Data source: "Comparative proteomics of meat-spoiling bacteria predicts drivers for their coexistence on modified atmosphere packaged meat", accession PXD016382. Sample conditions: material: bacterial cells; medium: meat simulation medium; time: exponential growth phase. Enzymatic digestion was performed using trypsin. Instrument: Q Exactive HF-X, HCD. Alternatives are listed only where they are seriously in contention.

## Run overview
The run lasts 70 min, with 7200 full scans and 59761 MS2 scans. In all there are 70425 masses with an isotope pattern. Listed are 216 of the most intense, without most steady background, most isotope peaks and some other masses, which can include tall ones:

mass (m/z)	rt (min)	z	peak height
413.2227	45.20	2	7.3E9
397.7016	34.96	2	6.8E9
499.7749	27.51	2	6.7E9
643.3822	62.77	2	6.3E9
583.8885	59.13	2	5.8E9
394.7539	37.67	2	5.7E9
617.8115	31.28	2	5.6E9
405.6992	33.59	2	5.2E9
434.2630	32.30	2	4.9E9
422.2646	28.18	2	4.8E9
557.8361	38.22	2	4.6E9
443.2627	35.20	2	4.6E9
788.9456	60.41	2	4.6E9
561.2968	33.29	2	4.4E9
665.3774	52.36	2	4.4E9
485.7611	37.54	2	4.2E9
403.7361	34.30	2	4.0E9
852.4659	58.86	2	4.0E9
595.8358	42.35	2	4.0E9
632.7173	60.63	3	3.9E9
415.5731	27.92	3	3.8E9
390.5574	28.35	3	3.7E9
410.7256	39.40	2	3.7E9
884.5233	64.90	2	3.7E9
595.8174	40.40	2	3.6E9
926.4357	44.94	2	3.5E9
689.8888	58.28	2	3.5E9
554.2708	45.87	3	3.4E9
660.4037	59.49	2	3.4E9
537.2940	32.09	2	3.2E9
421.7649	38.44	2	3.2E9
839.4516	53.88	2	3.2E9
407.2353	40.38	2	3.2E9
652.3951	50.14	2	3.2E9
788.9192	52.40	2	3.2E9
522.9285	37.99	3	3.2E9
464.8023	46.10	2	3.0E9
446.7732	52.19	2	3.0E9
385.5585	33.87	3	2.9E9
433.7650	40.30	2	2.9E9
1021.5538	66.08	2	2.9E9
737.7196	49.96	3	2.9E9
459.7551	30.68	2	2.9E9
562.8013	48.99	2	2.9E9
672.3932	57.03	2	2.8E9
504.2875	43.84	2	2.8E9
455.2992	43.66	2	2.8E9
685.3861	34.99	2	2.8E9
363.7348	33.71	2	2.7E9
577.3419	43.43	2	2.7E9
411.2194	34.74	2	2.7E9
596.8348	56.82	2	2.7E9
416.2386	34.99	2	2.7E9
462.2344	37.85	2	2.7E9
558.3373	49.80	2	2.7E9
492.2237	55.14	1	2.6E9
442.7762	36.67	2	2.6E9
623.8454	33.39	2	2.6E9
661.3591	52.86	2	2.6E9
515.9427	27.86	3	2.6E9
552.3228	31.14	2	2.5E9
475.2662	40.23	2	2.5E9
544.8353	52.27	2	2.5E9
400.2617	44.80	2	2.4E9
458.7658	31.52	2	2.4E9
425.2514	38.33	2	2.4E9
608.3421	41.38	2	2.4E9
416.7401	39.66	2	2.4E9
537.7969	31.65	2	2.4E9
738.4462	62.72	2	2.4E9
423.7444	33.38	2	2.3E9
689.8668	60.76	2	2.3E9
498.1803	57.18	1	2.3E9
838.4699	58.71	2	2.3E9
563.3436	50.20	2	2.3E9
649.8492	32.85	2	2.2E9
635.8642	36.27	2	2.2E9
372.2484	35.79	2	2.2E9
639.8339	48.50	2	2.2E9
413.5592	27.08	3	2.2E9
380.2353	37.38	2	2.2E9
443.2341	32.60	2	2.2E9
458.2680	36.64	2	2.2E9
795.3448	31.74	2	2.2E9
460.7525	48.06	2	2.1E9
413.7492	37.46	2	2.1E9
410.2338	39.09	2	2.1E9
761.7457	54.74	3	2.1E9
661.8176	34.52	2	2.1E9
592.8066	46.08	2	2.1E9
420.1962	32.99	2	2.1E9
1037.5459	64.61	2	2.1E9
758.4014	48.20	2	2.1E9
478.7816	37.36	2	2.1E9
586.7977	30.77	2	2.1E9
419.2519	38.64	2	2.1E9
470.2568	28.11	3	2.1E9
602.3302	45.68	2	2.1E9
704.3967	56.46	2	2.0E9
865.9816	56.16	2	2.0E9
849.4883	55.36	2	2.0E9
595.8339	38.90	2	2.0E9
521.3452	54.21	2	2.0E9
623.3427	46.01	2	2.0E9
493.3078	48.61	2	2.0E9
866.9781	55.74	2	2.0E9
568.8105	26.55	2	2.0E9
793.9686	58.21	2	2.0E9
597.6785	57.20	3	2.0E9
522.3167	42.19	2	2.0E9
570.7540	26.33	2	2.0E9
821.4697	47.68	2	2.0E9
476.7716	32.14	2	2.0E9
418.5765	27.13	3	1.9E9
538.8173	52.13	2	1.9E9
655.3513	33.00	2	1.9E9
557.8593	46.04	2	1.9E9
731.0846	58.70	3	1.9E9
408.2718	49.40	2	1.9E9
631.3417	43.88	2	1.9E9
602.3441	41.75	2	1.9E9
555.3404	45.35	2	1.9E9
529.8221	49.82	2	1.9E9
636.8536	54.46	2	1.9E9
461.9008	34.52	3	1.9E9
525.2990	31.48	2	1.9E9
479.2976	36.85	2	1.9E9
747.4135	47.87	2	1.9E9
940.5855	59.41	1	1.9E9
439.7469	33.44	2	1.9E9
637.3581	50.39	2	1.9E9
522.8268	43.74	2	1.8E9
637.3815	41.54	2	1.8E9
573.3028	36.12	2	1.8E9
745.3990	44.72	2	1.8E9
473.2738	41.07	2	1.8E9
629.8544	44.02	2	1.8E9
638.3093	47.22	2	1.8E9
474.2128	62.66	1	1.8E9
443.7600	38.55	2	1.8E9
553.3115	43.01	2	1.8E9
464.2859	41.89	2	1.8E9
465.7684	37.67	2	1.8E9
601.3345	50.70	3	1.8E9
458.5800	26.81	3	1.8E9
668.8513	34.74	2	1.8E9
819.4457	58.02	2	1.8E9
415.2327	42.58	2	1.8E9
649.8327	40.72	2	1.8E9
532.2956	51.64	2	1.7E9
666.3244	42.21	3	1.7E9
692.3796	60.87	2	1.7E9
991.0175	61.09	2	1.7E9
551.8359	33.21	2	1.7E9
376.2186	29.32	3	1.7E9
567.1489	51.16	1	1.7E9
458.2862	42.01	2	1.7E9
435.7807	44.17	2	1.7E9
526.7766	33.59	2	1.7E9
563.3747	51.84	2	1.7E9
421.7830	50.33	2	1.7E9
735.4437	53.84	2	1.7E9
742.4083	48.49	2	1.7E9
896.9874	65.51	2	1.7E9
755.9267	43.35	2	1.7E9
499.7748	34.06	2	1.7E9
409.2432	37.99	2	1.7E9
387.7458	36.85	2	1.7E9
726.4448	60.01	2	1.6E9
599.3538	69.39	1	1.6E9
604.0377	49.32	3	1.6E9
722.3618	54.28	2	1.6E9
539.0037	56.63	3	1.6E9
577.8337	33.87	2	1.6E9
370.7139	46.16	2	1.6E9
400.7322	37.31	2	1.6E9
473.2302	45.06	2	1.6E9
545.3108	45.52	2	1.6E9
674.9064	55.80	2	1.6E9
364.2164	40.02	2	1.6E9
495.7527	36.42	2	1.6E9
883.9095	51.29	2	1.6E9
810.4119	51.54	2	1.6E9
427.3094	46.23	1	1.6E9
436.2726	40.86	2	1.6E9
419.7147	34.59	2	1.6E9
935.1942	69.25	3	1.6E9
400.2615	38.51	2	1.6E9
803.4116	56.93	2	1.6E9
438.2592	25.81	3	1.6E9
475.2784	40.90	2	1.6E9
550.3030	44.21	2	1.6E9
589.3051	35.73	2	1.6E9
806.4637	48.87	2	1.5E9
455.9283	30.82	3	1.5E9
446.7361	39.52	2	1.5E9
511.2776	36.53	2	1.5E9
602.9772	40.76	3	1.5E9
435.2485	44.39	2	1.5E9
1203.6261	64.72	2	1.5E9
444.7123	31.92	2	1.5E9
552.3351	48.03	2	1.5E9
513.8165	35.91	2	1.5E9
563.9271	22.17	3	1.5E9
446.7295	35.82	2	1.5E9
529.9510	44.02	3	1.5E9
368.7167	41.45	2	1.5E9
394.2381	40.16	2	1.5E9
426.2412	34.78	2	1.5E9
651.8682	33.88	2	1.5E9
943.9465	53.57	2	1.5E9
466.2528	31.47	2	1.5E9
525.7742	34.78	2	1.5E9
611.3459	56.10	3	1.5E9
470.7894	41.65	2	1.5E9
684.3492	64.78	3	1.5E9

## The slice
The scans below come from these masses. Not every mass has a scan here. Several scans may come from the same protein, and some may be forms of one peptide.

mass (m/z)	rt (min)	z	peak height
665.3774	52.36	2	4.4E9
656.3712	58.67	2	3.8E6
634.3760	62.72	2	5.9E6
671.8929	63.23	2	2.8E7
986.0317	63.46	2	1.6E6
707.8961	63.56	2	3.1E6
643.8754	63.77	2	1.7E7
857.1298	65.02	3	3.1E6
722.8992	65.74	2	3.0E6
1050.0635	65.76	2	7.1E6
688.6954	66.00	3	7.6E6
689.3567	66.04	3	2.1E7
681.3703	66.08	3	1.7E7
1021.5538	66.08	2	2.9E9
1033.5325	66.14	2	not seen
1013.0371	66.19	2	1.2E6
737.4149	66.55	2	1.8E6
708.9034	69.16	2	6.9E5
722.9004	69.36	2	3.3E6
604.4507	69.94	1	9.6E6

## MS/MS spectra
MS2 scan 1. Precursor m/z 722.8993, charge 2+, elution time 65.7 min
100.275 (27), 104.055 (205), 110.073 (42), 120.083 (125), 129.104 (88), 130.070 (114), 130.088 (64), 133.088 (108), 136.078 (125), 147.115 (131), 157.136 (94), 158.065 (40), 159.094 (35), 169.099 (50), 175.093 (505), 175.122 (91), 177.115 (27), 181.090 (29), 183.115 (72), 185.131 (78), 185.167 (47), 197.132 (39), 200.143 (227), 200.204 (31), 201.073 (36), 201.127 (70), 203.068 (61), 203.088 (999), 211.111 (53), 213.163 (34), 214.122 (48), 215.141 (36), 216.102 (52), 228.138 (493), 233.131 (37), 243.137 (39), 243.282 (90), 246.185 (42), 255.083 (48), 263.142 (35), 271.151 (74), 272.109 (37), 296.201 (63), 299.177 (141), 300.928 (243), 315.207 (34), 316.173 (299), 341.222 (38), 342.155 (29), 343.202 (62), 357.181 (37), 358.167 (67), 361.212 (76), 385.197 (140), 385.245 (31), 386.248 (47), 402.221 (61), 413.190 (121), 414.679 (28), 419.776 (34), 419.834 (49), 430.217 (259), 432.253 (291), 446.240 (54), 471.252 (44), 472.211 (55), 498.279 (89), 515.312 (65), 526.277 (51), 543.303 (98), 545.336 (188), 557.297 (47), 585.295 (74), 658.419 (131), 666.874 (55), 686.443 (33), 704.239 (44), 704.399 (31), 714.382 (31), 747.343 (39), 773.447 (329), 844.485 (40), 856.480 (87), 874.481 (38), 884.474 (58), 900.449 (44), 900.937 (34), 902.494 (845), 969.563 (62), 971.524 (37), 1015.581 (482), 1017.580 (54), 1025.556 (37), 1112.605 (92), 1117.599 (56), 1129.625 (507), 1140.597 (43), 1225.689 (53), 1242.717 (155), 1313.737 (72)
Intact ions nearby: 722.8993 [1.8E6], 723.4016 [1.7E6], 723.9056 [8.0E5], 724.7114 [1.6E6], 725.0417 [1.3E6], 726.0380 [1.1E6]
Annotation:
147.12: y1
246.19: y2
361.21: y3
432.25: y4
545.34: y5
658.42: y6
773.45: y7
902.49: y8
1015.58: y9
1129.63: y10
1242.72: y11
1313.74: y12
203.09: b2
316.17: b3
430.22: b4
543.30: b5
900.45: b8
129.10: y1-H2O
130.09: y1-NH3
343.20: y3-H2O
884.47: y8-H2O
1112.61: y10-NH3
1225.69: y11-NH3
413.19: b4-NH3
526.28: b5-NH3
175.09: a2
402.22: a4
714.38: precursor-NH3^2
157.14: int. AL-CO
185.13: int. AL
200.14: int. LN-CO
215.14: int. IE-CO
228.14: int. LN
243.14: int. IE
299.18: int. ALN
341.22: int. LNI
357.18: int. NIE
358.17: int. IED
471.25: int. IEDI
472.21: int. NIED
104.06: Imm-M
Suggested sequence: MALNIEDIIAS[Formyl]VK (90%)

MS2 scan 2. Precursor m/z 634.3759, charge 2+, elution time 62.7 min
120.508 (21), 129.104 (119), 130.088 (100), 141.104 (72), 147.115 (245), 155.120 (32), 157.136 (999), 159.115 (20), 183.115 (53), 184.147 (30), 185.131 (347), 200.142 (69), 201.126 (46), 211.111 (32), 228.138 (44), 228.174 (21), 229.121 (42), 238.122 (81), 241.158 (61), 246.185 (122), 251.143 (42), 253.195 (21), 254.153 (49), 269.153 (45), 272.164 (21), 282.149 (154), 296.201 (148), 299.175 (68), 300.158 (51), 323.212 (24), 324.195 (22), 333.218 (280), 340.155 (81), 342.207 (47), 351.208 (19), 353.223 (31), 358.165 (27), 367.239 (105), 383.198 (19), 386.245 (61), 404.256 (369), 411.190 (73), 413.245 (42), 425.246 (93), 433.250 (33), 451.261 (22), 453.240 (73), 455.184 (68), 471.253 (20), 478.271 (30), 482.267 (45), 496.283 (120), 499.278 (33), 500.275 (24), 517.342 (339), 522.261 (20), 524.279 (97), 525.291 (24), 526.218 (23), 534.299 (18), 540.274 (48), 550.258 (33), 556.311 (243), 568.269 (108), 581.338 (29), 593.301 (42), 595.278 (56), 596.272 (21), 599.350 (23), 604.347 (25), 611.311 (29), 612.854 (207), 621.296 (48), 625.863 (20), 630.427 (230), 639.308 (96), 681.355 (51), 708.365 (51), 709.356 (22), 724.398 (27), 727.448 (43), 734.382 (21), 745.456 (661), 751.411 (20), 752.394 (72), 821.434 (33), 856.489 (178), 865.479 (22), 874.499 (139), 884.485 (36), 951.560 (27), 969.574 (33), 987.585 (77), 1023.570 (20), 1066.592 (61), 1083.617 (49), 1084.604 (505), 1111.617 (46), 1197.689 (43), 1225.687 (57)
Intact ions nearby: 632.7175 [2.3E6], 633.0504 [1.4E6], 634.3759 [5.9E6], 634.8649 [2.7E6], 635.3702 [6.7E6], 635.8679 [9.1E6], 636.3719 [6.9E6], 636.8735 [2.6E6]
Annotation:
147.12: y1
246.19: y2
333.22: y3
404.26: y4
517.34: y5
630.43: y6
745.46: y7
856.49: y8
969.57: y9
1083.62: y10
185.13: b2
299.18: b3
751.41: b7
129.10: y1-H2O
130.09: y1-NH3
228.17: y2-H2O
386.25: y4-H2O
727.45: y7-H2O
951.56: y9-H2O
1066.59: y10-NH3
282.15: b3-NH3
621.30: b6-NH3
734.38: b7-NH3
157.14: a2
625.86: precursor-NH3^2
200.14: int. LN-CO
201.13: int. DI-CO
228.14: int. LN
229.12: int. DI
254.15: int. IAS-H2O
272.16: int. IAS
340.16: int. IE[Dehydrated]D
342.21: int. DII
413.25: int. DIIA
453.24: int. IE[Dehydrated]DI
Suggested sequence: ALNIE[Dehydrated]DIIASVK (40%); else ALNIED[Dehydrated]IIASVK (20%); else anything else (40%)
Positional isomers that this scan does not fully resolve.

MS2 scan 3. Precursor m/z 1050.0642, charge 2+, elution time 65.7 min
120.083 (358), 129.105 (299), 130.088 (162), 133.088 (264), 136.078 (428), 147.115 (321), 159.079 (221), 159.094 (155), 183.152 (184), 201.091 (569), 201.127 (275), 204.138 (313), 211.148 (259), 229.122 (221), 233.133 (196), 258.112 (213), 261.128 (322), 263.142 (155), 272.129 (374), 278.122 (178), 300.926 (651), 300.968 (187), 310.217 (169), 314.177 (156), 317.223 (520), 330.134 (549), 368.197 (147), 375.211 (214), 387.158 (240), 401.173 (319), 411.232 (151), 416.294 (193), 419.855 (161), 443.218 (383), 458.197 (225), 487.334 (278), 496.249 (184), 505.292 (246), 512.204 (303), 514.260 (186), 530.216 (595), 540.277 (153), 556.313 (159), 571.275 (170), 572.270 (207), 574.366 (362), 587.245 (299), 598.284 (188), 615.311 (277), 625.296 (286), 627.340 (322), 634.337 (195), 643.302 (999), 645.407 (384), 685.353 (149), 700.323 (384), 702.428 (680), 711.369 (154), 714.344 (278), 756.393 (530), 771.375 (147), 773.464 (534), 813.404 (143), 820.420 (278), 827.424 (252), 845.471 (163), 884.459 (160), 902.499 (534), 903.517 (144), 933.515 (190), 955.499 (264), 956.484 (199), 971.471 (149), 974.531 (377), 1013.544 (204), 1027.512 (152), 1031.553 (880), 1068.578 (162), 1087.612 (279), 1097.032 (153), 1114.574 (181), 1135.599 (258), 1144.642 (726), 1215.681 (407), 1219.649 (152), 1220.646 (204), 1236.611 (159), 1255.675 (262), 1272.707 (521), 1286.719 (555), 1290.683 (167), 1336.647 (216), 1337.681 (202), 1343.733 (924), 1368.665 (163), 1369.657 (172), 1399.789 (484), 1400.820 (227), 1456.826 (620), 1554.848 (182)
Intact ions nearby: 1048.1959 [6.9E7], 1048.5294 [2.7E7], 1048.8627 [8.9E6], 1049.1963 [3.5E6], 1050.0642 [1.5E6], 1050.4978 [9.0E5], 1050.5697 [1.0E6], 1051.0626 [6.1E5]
Annotation: no ion series assigned
Suggested sequence: no peptide assigned

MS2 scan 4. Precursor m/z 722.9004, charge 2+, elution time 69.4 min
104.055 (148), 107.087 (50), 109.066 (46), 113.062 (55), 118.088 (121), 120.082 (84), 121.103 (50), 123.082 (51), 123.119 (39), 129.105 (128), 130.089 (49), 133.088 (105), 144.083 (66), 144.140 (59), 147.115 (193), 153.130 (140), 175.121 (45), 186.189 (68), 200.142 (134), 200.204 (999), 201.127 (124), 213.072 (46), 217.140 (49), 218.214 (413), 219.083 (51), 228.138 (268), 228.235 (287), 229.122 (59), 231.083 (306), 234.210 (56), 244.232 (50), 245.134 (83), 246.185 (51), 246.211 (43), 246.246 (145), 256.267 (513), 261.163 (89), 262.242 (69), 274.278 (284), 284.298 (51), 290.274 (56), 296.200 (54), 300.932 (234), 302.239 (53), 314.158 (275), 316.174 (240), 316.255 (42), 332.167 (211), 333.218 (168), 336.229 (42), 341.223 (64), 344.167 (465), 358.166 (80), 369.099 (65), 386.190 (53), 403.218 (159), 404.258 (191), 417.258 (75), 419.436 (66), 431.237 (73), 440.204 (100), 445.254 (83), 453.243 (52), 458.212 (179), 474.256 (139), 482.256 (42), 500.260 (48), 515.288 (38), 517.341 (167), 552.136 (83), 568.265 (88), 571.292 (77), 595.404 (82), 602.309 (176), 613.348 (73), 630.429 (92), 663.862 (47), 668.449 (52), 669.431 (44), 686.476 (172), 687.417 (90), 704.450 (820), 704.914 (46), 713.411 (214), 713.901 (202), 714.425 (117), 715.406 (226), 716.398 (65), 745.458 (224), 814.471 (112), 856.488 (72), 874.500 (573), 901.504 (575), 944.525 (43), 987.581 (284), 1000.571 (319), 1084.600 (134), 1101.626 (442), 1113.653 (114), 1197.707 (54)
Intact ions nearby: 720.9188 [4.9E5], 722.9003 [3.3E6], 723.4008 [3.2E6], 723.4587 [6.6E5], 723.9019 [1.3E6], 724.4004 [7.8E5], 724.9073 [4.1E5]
Annotation:
147.12: y1
246.19: y2
333.22: y3
404.26: y4
517.34: y5
630.43: y6
745.46: y7
874.50: y8
987.58: y9
1101.63: y10
231.08: b2
344.17: b3
458.21: b4
571.29: b5
129.11: y1-H2O
130.09: y1-NH3
856.49: y8-H2O
1084.60: y10-NH3
1197.71: y11-NH3
213.07: b2-H2O
440.20: b4-H2O
316.17: a3
713.90: precursor-H2O^2
341.22: int. LNI
358.17: int. IED
104.06: Imm-M
Suggested sequence: [Formyl]-MALNIEDIIASVK (85%); else anything else (15%)

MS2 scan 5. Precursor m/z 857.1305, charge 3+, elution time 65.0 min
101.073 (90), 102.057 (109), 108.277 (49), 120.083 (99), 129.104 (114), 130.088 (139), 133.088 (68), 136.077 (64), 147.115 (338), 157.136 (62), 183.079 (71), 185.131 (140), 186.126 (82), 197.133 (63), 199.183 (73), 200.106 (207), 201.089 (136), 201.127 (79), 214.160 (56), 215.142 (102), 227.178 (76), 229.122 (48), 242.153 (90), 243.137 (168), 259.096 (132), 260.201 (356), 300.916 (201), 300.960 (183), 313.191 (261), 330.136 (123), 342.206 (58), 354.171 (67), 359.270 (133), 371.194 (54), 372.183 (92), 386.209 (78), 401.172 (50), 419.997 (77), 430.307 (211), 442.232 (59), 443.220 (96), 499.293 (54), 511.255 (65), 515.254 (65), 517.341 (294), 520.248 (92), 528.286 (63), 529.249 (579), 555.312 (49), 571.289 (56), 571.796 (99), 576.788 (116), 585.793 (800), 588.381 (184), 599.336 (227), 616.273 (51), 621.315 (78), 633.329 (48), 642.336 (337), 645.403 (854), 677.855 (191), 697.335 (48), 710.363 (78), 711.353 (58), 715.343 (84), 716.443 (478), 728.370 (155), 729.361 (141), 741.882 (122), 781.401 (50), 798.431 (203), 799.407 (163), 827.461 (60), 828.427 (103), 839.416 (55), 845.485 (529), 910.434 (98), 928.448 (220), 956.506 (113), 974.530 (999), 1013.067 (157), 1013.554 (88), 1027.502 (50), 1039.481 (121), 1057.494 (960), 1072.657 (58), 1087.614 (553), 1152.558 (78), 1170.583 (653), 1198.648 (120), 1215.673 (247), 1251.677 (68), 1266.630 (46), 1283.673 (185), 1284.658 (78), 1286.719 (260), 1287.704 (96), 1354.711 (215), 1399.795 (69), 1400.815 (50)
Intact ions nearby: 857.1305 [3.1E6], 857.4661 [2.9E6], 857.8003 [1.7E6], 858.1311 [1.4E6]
Annotation:
147.12: y1
260.20: y2
359.27: y3
430.31: y4
517.34: y5
588.38: y6
645.40: y7
716.44: y8
845.49: y9
974.53: y10
1087.61: y11
1215.67: y12
1286.72: y13
1399.80: y14
201.09: b2
528.29: b5
728.37: b7
799.41: b8
928.45: b9
1057.49: b10
529.25: b10^2
1170.58: b11
585.79: b11^2
1283.67: b12
642.34: b12^2
1354.71: b13
677.86: b13^2
741.88: b14^2
798.43: b15^2
129.10: y1-H2O
130.09: y1-NH3
956.51: y10-H2O
1198.65: y12-NH3
599.34: y12-H2O^2
183.08: b2-H2O
511.26: b5-NH3
710.36: b7-H2O
781.40: b8-H2O
910.43: b9-H2O
1039.48: b10-H2O
520.25: b10-H2O^2
1152.56: b11-H2O
576.79: b11-H2O^2
1266.63: b12-NH3
633.33: b12-H2O^2
102.06: a1
157.14: int. LA-CO
185.13: int. LA
199.18: int. IL-CO
200.11: int. AQ
214.16: int. QL-CO
215.14: int. EI-CO
227.18: int. IL
242.15: int. QL
243.14: int. EI
259.10: int. EE
313.19: int. LAQ
330.14: int. EAE
354.17: int. EEI-H2O
372.18: int. EEI
386.21: int. K[Carbamidomethyl]AE
401.17: int. AEAE
443.22: int. AEEI
101.07: Imm-Q
Suggested sequence: EAAAK[Carbamidomethyl]AEAEEILAQLEEAGASAVIK (70%); else anything else (30%)

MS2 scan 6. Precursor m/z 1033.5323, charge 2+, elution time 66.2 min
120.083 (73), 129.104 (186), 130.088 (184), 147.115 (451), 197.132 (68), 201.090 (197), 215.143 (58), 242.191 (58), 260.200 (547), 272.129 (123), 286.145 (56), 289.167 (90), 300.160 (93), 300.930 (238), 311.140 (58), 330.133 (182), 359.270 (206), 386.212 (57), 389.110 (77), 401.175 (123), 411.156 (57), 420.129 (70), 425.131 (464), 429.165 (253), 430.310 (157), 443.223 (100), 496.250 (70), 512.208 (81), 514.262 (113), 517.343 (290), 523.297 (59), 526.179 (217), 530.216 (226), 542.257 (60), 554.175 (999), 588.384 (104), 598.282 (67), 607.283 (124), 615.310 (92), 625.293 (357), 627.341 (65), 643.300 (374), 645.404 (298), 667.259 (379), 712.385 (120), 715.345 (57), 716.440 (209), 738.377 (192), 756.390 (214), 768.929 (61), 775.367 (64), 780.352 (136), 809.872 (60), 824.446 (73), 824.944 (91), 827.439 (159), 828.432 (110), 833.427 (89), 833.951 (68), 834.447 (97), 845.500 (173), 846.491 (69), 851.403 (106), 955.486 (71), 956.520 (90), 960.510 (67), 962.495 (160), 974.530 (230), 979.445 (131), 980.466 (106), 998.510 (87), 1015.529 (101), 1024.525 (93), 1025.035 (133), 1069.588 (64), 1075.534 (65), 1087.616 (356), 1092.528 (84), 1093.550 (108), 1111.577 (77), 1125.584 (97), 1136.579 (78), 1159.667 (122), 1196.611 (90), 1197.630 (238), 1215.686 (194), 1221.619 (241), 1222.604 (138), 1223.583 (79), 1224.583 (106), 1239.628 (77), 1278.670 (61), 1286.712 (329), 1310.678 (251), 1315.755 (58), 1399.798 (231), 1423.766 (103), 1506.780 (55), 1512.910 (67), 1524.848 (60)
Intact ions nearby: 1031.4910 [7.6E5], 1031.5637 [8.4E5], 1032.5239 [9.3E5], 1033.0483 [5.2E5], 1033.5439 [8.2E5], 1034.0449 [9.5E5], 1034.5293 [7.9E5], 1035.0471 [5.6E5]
Annotation: no ion series assigned
Suggested sequence: unknown

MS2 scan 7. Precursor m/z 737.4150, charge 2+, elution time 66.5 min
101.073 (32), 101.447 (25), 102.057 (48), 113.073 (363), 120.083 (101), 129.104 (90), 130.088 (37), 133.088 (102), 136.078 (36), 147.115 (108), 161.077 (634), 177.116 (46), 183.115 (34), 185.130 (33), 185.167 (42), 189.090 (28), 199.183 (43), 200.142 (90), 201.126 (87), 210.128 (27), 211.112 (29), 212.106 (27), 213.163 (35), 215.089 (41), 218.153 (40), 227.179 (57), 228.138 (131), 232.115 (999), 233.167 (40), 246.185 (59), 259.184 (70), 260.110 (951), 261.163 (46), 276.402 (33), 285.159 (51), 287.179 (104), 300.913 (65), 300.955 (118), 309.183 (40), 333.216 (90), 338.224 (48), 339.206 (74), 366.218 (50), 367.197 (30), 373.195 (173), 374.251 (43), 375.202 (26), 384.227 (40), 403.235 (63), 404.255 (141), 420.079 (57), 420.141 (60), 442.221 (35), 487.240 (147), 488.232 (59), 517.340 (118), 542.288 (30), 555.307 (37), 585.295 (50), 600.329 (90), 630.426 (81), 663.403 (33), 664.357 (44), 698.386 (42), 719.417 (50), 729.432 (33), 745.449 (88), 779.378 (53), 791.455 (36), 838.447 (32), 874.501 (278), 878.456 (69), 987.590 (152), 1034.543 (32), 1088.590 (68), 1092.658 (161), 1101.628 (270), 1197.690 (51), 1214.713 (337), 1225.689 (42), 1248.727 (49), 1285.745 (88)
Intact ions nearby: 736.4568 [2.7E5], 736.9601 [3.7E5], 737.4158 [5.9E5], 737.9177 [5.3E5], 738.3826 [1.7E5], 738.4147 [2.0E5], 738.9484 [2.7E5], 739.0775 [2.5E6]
Compared with scan 4, the neutral mass is about 29.03 Da heavier. The peaks in common include that scan's y3, y4, y5, y6, y7, y8, y9 and y10. Moved by the same mass: that scan's b2 to 260.11, b3 to 373.20, b4 to 487.24, b5 to 600.33.
Annotation:
147.12: y1
246.19: y2
333.22: y3
404.26: y4
517.34: y5
630.43: y6
745.45: y7
874.50: y8
987.59: y9
1101.63: y10
1214.71: y11
1285.75: y12
260.11: b2
373.20: b3
487.24: b4
600.33: b5
129.10: y1-H2O
130.09: y1-NH3
1197.69: y11-NH3
161.08: a1
232.12: a2
185.13: int. AL
199.18: int. II-CO
200.14: int. LN-CO
227.18: int. II
228.14: int. LN
102.06: Imm-E
Suggested sequence: [Carbamidomethyl]-MALNIEDIIASVK (85%); else anything else (15%)

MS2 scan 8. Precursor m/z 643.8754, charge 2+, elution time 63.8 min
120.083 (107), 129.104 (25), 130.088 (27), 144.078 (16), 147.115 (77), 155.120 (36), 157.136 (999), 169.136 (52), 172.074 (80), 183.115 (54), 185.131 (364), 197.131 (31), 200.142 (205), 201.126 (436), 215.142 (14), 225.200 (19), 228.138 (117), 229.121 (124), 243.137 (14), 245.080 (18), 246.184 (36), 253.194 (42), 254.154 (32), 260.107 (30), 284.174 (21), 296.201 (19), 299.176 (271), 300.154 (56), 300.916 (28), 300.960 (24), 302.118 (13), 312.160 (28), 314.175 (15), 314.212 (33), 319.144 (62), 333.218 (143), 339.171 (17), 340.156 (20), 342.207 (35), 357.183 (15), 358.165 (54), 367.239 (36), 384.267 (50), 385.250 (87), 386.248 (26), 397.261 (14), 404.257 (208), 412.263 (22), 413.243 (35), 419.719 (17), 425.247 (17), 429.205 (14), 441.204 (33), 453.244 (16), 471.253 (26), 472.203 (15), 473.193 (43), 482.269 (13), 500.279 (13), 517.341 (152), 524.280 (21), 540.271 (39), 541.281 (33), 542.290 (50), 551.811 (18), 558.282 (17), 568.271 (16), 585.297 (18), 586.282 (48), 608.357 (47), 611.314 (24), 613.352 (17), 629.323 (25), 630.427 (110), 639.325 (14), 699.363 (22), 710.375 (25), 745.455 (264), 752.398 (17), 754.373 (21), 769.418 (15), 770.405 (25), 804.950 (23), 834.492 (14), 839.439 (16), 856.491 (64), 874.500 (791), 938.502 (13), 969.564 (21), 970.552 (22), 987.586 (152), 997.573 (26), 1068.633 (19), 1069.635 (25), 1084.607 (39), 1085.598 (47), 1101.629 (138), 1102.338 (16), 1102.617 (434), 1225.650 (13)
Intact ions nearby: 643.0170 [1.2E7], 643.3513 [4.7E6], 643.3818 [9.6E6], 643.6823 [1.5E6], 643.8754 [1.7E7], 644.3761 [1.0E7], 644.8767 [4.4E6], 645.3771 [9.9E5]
Compared with scan 7, this peptide measures about 187.08 Da lighter. Recurring here: that scan's y2, y3, y4, y5, y6, y7, y8 and y9. Moved by the same mass: scan 7's b5 to 413.24 (b4 here).
Annotation:
147.12: y1
246.18: y2
333.22: y3
404.26: y4
517.34: y5
630.43: y6
745.46: y7
874.50: y8
987.59: y9
1102.62: y10
551.81: y10^2
608.36: y11^2
185.13: b2
413.24: b4
542.29: b5
770.41: b7
129.10: y1-H2O
130.09: y1-NH3
386.25: y4-H2O
856.49: y8-H2O
970.55: y9-NH3
1084.61: y10-H2O
524.28: b5-H2O
752.40: b7-H2O
157.14: a2
385.25: a4
201.13: int. LN[Deamidated]-CO
215.14: int. IE-CO
229.12: int. LN[Deamidated]
243.14: int. IE
245.08: int. ED
340.16: int. N[Deamidated]IE-H2O
342.21: int. LN[Deamidated]I
358.17: int. N[Deamidated]IE
471.25: int. LN[Deamidated]IE
473.19: int. N[Deamidated]IED
Suggested sequence: ALN[Deamidated]IEDIIASVK (99%)

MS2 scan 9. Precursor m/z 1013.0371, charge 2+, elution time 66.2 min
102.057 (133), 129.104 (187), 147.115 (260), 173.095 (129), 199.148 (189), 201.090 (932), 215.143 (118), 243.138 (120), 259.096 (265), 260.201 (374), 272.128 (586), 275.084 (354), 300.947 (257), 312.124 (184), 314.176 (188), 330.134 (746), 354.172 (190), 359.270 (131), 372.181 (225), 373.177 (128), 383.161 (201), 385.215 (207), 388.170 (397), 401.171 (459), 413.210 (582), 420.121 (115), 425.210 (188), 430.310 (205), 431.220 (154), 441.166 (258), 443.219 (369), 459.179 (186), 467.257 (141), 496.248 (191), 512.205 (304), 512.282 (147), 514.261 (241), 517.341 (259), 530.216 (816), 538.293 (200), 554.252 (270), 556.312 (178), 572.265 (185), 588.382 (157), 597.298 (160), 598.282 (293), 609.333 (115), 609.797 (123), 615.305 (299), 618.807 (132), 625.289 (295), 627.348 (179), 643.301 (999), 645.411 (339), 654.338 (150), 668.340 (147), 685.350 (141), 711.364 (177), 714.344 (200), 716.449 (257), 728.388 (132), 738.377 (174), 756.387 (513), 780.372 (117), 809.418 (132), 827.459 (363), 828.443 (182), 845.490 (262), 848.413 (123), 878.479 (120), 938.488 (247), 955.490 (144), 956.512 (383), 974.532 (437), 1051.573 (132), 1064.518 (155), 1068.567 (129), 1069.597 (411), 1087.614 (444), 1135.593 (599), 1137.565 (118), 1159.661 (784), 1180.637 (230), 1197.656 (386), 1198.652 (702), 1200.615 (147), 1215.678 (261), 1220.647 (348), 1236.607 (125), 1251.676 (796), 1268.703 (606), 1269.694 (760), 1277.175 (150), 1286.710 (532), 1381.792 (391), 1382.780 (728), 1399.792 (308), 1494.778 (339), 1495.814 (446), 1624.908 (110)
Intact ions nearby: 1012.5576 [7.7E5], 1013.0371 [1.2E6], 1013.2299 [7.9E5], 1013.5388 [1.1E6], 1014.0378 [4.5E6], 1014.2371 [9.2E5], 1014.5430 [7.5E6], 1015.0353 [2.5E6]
Annotation:
147.12: y1
260.20: y2
359.27: y3
430.31: y4
517.34: y5
588.38: y6
645.41: y7
716.45: y8
845.49: y9
974.53: y10
1087.61: y11
1198.65: y12
1269.69: y13
1382.78: y14
1624.91: y16
201.09: b2
272.13: b3
401.17: b4
530.22: b5
643.30: b6
756.39: b7
129.10: y1-H2O
956.51: y10-H2O
1069.60: y11-H2O
1180.64: y12-H2O
1251.68: y13-H2O
383.16: b4-H2O
512.21: b5-H2O
625.29: b6-H2O
738.38: b7-H2O
809.42: b8-H2O
173.10: a2
373.18: a4
615.31: a6
215.14: int. EI-CO
243.14: int. EI
259.10: int. EE
312.12: int. EAE-H2O
330.13: int. EAE
354.17: int. Q[Ammonia-loss]LE
372.18: int. EEI
425.21: int. AQ[Ammonia-loss]LE
443.22: int. AEEI
459.18: int. EAEE
102.06: Imm-E
Suggested sequence: AEAEEILAQ[Ammonia-loss]LEEAGASAVIK (75%); else anything else (25%)

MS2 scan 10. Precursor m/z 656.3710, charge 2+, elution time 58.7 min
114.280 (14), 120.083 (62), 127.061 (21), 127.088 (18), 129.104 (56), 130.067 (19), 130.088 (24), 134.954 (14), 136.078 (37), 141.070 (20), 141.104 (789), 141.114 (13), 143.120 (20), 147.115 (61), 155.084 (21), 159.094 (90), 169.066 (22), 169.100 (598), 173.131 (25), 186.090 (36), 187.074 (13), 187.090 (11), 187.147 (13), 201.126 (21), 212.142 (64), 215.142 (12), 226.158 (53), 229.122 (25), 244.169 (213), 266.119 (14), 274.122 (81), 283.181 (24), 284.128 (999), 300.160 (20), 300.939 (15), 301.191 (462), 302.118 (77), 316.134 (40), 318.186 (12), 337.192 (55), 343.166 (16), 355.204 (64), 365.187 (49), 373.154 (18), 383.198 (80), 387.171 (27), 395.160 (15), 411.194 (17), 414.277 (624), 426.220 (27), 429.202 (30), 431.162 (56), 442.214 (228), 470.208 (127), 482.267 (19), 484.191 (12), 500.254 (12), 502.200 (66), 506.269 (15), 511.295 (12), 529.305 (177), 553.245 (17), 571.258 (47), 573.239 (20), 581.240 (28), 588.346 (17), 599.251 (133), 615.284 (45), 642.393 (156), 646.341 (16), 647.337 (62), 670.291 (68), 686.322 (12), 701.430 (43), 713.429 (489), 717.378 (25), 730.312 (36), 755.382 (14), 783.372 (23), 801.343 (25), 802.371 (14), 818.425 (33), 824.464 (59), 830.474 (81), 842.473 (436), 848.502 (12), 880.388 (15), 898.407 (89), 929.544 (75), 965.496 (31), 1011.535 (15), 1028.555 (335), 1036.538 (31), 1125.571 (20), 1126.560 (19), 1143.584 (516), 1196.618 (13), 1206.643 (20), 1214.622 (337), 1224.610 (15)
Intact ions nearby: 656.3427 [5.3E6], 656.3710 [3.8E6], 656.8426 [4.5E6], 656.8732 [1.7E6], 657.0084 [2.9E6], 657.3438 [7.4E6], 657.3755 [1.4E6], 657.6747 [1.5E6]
Annotation:
147.12: y1
588.35: y5
701.43: y6
830.47: y7
929.54: y8
284.13: b3
383.20: b4
482.27: b5
129.10: y1-H2O
130.09: y1-NH3
266.12: b3-H2O
365.19: b4-H2O
355.20: a4
Suggested sequence: EAT[Dehydrated]VVELNDLVK (55%); else E[Dehydrated]ATVVELNDLVK (35%)
Positional isomers that this scan does not fully resolve.

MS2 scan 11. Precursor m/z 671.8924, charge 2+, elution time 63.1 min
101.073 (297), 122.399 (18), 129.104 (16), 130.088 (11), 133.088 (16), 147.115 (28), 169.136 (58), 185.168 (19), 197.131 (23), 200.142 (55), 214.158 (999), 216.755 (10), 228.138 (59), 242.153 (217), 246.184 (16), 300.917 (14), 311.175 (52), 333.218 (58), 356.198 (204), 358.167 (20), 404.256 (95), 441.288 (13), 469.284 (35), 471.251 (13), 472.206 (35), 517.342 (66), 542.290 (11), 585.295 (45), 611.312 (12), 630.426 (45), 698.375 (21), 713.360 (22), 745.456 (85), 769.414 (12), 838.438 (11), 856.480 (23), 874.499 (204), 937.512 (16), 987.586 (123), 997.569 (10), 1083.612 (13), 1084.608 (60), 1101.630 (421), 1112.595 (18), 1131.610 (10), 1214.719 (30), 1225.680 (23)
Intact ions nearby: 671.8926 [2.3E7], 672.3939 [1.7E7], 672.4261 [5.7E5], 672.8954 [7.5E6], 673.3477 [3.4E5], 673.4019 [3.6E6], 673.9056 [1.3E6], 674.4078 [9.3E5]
Compared with scan 8, this peptide measures about 56.03 Da heavier. Recurring here: that scan's y2, y3, y4, y5, y6, y7, y8 and y9. Moved by the same mass: that scan's b4 to 469.28.
Annotation:
147.12: y1
246.18: y2
333.22: y3
404.26: y4
517.34: y5
630.43: y6
745.46: y7
874.50: y8
987.59: y9
1101.63: y10
1214.72: y11
242.15: b2
356.20: b3
469.28: b4
713.36: b6
129.10: y1-H2O
130.09: y1-NH3
1083.61: y10-H2O
1084.61: y10-NH3
101.07: a1
214.16: a2
441.29: a4
200.14: int. LN-CO
228.14: int. LN
358.17: int. IED
471.25: int. IEDI
Suggested sequence: [Carbamidomethyl]-ALNIEDIIASVK (70%); else anything else (30%)

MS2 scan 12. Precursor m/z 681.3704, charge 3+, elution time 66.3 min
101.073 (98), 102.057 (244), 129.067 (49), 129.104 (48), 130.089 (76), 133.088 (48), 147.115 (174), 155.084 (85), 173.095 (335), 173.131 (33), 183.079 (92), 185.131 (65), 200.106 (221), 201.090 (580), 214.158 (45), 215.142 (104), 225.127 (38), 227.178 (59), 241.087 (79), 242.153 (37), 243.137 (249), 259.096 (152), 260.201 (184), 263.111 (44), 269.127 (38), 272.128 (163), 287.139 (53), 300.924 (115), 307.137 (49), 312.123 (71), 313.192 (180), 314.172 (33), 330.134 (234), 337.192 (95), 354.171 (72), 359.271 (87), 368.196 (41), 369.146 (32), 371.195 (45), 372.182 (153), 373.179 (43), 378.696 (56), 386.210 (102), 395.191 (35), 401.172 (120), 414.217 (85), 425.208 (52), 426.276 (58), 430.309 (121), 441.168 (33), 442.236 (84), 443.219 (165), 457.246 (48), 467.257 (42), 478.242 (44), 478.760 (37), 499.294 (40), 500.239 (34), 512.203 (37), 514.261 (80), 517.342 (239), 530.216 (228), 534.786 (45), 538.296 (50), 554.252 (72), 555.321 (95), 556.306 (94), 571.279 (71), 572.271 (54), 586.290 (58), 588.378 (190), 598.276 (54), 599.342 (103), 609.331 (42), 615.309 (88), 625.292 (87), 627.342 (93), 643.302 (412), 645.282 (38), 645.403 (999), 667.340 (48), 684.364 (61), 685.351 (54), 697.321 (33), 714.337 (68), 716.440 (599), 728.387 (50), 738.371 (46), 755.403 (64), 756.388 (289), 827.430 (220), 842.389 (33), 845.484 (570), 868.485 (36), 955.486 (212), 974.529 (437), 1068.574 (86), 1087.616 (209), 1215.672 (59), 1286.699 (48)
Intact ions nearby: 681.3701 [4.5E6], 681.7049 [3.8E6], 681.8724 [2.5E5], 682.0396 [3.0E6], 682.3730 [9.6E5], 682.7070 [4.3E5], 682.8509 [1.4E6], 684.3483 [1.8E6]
Annotation:
147.12: y1
260.20: y2
359.27: y3
430.31: y4
517.34: y5
588.38: y6
645.40: y7
716.44: y8
845.48: y9
974.53: y10
1087.62: y11
1215.67: y12
201.09: b2
272.13: b3
401.17: b4
530.22: b5
643.30: b6
756.39: b7
827.43: b8
955.49: b9
1068.57: b10
129.10: y1-H2O
130.09: y1-NH3
478.76: y10-H2O^2
183.08: b2-H2O
512.20: b5-H2O
625.29: b6-H2O
738.37: b7-H2O
173.10: a2
373.18: a4
615.31: a6
129.07: int. AG
185.13: int. LA
200.11: int. AQ
214.16: int. QL-CO
215.14: int. EI-CO
225.13: int. EI-H2O
227.18: int. IL
241.09: int. EE-H2O
242.15: int. QL
243.14: int. EI
259.10: int. EE
287.14: int. AGAS
312.12: int. EAE-H2O
313.19: int. LAQ
330.13: int. EAE
354.17: int. EEI-H2O
371.20: int. QLE
372.18: int. EEI
426.28: int. ILAQ
442.24: int. AQLE
443.22: int. AEEI
500.24: int. QLEE
101.07: Imm-Q
102.06: Imm-E
Suggested sequence: AEAEEILAQLEEAGASAVIK (99%)

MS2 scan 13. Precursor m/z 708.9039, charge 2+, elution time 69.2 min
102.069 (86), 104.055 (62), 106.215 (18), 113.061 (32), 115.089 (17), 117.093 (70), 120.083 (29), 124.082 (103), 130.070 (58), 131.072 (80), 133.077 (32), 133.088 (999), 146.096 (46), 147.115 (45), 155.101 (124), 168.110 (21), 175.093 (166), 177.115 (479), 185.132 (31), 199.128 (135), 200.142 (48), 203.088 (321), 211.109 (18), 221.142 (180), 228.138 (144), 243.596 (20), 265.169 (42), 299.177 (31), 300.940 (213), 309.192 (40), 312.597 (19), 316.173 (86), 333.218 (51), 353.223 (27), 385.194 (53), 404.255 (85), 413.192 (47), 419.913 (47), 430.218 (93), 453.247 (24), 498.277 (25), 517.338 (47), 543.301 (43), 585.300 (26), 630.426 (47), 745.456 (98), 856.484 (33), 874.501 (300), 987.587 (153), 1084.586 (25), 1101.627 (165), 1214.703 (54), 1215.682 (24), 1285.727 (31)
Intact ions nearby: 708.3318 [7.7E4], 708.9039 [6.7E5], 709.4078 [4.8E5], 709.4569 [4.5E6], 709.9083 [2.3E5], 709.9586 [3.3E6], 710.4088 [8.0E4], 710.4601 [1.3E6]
Relative to scan 7, this peptide measures about 57.02 Da lighter. Shared peaks include scan 7's y4, y5, y6, y7, y8, y9, y10 and y11. Moved by the same mass: scan 7's b2 to 203.09, b3 to 316.17, b4 to 430.22, b5 to 543.30.
Annotation:
147.12: y1
333.22: y3
404.26: y4
517.34: y5
630.43: y6
745.46: y7
874.50: y8
987.59: y9
1101.63: y10
1214.70: y11
203.09: b2
316.17: b3
430.22: b4
543.30: b5
1084.59: b10
856.48: y8-H2O
413.19: b4-NH3
175.09: a2
299.18: int. ALN
104.06: Imm-M
Suggested sequence: MALNIEDIIASVK (99%)

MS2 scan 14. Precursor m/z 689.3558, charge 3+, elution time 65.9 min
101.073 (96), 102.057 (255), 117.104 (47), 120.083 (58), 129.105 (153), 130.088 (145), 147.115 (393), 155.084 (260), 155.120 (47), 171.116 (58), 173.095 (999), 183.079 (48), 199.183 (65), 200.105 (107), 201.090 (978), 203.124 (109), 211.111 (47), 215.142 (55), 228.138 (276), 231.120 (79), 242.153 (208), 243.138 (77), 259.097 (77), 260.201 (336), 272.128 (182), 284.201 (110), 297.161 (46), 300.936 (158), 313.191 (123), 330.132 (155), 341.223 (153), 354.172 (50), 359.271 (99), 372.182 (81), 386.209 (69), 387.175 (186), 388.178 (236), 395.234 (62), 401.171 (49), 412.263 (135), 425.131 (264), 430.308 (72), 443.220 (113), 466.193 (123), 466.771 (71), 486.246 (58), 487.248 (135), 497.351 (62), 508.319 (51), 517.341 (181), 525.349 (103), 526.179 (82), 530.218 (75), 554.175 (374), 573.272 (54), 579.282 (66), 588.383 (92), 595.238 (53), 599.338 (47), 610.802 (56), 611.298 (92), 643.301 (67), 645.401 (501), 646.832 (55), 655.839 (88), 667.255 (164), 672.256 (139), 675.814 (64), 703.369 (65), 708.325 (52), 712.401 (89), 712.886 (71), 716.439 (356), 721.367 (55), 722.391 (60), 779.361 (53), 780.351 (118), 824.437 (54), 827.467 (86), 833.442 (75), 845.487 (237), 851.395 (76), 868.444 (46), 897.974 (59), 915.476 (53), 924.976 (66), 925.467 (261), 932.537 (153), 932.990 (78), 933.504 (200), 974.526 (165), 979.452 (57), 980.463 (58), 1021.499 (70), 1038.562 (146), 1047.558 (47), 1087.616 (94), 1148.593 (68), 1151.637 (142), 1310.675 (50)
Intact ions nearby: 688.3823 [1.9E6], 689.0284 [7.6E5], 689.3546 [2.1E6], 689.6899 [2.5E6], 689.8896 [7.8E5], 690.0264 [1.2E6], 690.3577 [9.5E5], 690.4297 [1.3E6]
Annotation: no ion series assigned
Suggested sequence: not identified

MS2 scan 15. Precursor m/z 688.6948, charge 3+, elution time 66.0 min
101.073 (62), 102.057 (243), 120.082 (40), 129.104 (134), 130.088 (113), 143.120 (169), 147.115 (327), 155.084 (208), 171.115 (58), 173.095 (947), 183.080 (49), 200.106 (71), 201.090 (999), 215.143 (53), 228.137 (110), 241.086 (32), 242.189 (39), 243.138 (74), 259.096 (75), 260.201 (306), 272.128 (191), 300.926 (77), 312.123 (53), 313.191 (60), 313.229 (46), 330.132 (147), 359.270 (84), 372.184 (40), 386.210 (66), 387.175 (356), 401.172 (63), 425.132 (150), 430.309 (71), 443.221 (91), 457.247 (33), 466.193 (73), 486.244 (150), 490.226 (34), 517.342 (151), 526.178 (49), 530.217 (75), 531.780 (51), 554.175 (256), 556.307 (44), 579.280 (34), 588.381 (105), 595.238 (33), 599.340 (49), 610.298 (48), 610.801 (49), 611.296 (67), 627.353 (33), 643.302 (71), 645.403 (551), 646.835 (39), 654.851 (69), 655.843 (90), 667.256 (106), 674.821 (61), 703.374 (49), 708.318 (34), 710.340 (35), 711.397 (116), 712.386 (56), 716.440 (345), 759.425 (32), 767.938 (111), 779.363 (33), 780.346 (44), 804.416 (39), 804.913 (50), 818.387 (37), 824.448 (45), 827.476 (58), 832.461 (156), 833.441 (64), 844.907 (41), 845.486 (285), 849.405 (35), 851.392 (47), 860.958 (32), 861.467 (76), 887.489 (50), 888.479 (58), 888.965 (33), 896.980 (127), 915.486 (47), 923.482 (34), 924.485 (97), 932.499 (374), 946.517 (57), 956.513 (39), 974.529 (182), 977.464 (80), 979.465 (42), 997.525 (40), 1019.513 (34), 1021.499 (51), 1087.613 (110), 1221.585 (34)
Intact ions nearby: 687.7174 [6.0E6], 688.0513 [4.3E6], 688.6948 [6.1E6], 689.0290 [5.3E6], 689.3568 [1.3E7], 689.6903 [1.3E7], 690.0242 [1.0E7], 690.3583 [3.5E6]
Annotation: no ion series assigned
Suggested sequence: unassigned

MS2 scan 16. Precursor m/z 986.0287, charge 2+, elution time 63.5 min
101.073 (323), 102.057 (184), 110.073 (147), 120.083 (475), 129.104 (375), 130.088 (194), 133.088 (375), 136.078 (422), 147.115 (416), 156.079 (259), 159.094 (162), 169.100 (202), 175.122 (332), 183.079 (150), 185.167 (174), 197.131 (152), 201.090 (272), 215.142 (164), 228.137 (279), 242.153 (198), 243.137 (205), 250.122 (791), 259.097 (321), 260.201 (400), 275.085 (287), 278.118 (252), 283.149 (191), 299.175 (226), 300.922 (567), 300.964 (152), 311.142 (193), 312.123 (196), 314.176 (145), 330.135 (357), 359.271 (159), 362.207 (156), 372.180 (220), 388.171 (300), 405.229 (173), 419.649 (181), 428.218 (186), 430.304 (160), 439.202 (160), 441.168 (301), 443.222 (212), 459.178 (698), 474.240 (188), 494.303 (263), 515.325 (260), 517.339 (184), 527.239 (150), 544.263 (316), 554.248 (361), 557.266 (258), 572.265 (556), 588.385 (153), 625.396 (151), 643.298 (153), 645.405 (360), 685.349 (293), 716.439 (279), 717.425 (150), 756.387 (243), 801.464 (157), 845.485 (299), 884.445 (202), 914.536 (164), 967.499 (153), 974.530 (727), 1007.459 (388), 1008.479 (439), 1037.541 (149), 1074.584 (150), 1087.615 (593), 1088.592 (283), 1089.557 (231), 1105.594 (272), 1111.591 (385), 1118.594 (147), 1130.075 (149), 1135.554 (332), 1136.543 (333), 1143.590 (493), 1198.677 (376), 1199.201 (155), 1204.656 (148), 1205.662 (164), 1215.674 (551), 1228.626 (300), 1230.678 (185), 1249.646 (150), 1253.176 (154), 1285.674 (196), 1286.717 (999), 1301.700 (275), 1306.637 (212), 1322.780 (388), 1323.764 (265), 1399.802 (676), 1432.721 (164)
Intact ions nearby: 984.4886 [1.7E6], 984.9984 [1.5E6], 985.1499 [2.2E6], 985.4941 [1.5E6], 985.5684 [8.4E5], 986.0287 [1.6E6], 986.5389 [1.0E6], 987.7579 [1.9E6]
Against scan 12, the neutral mass is about 71.05 Da lighter. Shared peaks include that scan's y5, y6, y7, y8, y9, y10, y11 and y12. Moved by the same mass: that scan's b5 to 459.18 (b4 here), b6 to 572.27 (b5 here), b7 to 685.35 (b6 here), b8 to 756.39 (b7 here), b9 to 884.45 (b8 here).
Annotation:
147.12: y1
260.20: y2
359.27: y3
430.30: y4
517.34: y5
588.39: y6
645.41: y7
716.44: y8
845.49: y9
974.53: y10
1087.62: y11
1215.67: y12
1286.72: y13
1399.80: y14
201.09: b2
330.14: b3
459.18: b4
572.27: b5
685.35: b6
756.39: b7
884.45: b8
129.10: y1-H2O
130.09: y1-NH3
183.08: b2-H2O
312.12: b3-H2O
441.17: b4-H2O
554.25: b5-H2O
102.06: a1
372.18: int. EEI
443.22: int. AEEI
101.07: Imm-Q
Suggested sequence: EAEEILAQLEEAGASAVIK (99%)

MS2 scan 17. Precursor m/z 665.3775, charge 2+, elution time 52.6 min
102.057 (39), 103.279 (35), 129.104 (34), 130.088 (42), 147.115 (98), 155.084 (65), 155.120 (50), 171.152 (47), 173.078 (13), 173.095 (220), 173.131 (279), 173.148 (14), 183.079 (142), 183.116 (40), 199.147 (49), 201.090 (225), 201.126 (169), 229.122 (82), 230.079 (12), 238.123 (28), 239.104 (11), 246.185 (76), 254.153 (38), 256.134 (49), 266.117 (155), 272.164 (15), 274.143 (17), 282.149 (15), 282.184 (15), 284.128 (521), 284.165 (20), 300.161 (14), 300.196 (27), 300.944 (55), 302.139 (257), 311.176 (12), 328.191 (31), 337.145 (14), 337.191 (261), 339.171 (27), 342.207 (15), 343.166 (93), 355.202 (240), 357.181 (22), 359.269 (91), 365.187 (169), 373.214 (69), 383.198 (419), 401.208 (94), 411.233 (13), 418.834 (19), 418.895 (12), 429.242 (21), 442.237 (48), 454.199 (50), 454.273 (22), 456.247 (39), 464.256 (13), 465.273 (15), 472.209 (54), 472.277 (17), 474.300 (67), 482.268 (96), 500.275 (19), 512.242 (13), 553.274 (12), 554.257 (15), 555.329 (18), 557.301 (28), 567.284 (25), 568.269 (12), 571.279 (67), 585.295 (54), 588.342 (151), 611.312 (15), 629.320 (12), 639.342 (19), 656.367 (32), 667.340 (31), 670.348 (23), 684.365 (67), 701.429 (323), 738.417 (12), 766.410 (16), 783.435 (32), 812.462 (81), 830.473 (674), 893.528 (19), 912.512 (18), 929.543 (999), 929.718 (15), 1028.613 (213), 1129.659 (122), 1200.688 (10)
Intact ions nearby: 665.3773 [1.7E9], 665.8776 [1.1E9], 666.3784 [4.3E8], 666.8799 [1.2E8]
Annotation:
147.12: y1
246.19: y2
359.27: y3
474.30: y4
588.34: y5
701.43: y6
830.47: y7
929.54: y8
465.27: y8^2
1028.61: y9
1129.66: y10
1200.69: y11
201.09: b2
302.14: b3
401.21: b4
500.28: b5
629.32: b6
129.10: y1-H2O
130.09: y1-NH3
812.46: y7-H2O
912.51: y8-NH3
183.08: b2-H2O
284.13: b3-H2O
383.20: b4-H2O
482.27: b5-H2O
611.31: b6-H2O
102.06: a1
173.10: a2
274.14: a3
373.21: a4
656.37: precursor-H2O^2
171.15: int. VV-CO
173.13: int. TV-CO
183.12: int. TV-H2O
199.15: int. VV
201.13: int. TV
229.12: int. VE
230.08: int. ND
254.15: int. ATV-H2O
272.16: int. ATV
282.18: int. TVV-H2O
300.20: int. TVV
328.19: int. VVE
339.17: int. ELN-H2O
342.21: int. VEL
343.17: int. LND
357.18: int. ELN
429.24: int. TVVE
442.24: int. NDLV
472.21: int. ELND
Suggested sequence: EATVVELNDLVK (99%)

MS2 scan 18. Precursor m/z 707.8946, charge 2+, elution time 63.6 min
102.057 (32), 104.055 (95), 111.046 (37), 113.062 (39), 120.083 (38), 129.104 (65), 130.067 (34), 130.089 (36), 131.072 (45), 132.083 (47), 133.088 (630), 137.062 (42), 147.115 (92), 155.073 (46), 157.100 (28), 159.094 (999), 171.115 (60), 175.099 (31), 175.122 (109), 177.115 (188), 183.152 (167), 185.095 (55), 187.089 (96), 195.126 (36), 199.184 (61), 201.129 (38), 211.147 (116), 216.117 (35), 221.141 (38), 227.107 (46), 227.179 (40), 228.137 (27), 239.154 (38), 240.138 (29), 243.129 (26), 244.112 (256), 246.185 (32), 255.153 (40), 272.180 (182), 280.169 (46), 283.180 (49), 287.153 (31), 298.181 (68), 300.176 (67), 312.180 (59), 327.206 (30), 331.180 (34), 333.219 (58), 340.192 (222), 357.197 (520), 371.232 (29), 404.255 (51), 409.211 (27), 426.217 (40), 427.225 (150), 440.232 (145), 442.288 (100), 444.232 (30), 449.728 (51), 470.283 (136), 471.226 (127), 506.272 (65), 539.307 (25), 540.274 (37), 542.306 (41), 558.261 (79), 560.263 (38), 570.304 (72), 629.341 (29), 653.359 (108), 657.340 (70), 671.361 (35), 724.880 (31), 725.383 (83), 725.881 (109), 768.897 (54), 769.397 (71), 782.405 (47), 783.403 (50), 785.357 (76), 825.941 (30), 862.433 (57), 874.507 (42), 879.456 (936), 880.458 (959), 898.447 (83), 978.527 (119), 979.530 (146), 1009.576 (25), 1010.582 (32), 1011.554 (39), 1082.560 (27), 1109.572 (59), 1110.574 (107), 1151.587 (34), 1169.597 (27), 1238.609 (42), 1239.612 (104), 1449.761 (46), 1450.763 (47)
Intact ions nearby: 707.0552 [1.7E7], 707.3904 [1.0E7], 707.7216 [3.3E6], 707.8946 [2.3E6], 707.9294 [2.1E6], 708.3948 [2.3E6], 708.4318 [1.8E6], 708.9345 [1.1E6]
Annotation:
147.12: y1
246.19: y2
333.22: y3
404.26: y4
542.31: y10^2
785.36: b7
898.45: b8
1082.56: b10
1169.60: b11
129.10: y1-H2O
130.09: y1-NH3
1151.59: b11-H2O
102.06: Imm-E
104.06: Imm-M
Suggested sequence: M[Oxidation]ALNIED[Dehydrated]IIASVK (20%); else M[Oxidation]ALNIE[Dehydrated]DIIASVK (10%); else anything else (70%)
Positional isomers that this scan does not fully resolve.

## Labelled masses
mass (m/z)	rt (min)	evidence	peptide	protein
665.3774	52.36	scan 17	EATVVELNDLVK	rplL
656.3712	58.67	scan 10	EAT[Dehydrated]VVELNDLVK (site uncertain)	rplL
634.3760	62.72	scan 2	ALNIE[Dehydrated]DIIASVK (only a guess)	rplL, if the peptide is right
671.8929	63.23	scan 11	[Carbamidomethyl]-ALNIEDIIASVK (uncertain)	rplL, if the peptide is right
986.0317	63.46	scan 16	EAEEILAQLEEAGASAVIK	rplL
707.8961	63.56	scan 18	M[Oxidation]ALNIED[Dehydrated]IIASVK (only a guess)	rplL, if the peptide is right
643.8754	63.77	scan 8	ALN[Deamidated]IEDIIASVK	rplL
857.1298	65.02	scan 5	EAAAK[Carbamidomethyl]AEAEEILAQLEEAGASAVIK (uncertain)	rplL, if the peptide is right
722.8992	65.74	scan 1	MALNIEDIIAS[Formyl]VK	rplL
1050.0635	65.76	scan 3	not assigned	-
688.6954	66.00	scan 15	not assigned	-
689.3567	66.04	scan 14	not assigned	-
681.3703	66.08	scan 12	AEAEEILAQLEEAGASAVIK	rplL
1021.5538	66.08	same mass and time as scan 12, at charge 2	AEAEEILAQLEEAGASAVIK	rplL
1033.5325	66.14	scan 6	not assigned	-
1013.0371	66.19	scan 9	AEAEEILAQ[Ammonia-loss]LEEAGASAVIK (uncertain)	rplL, if the peptide is right
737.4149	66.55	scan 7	[Carbamidomethyl]-MALNIEDIIASVK	rplL
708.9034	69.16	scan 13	MALNIEDIIASVK	rplL
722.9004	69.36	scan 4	[Formyl]-MALNIEDIIASVK	rplL
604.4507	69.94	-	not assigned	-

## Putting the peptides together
- Scans 1, 4, 7, 8, 10, 12, 13, 16 and 17: 5 peptides of Large ribosomal subunit protein bL12 (rplL, A0A1D2L462). These scans cover residues 1-25 and 101-120 of its 120 residues. Scans 2, 5, 9, 11 and 18 may belong here too.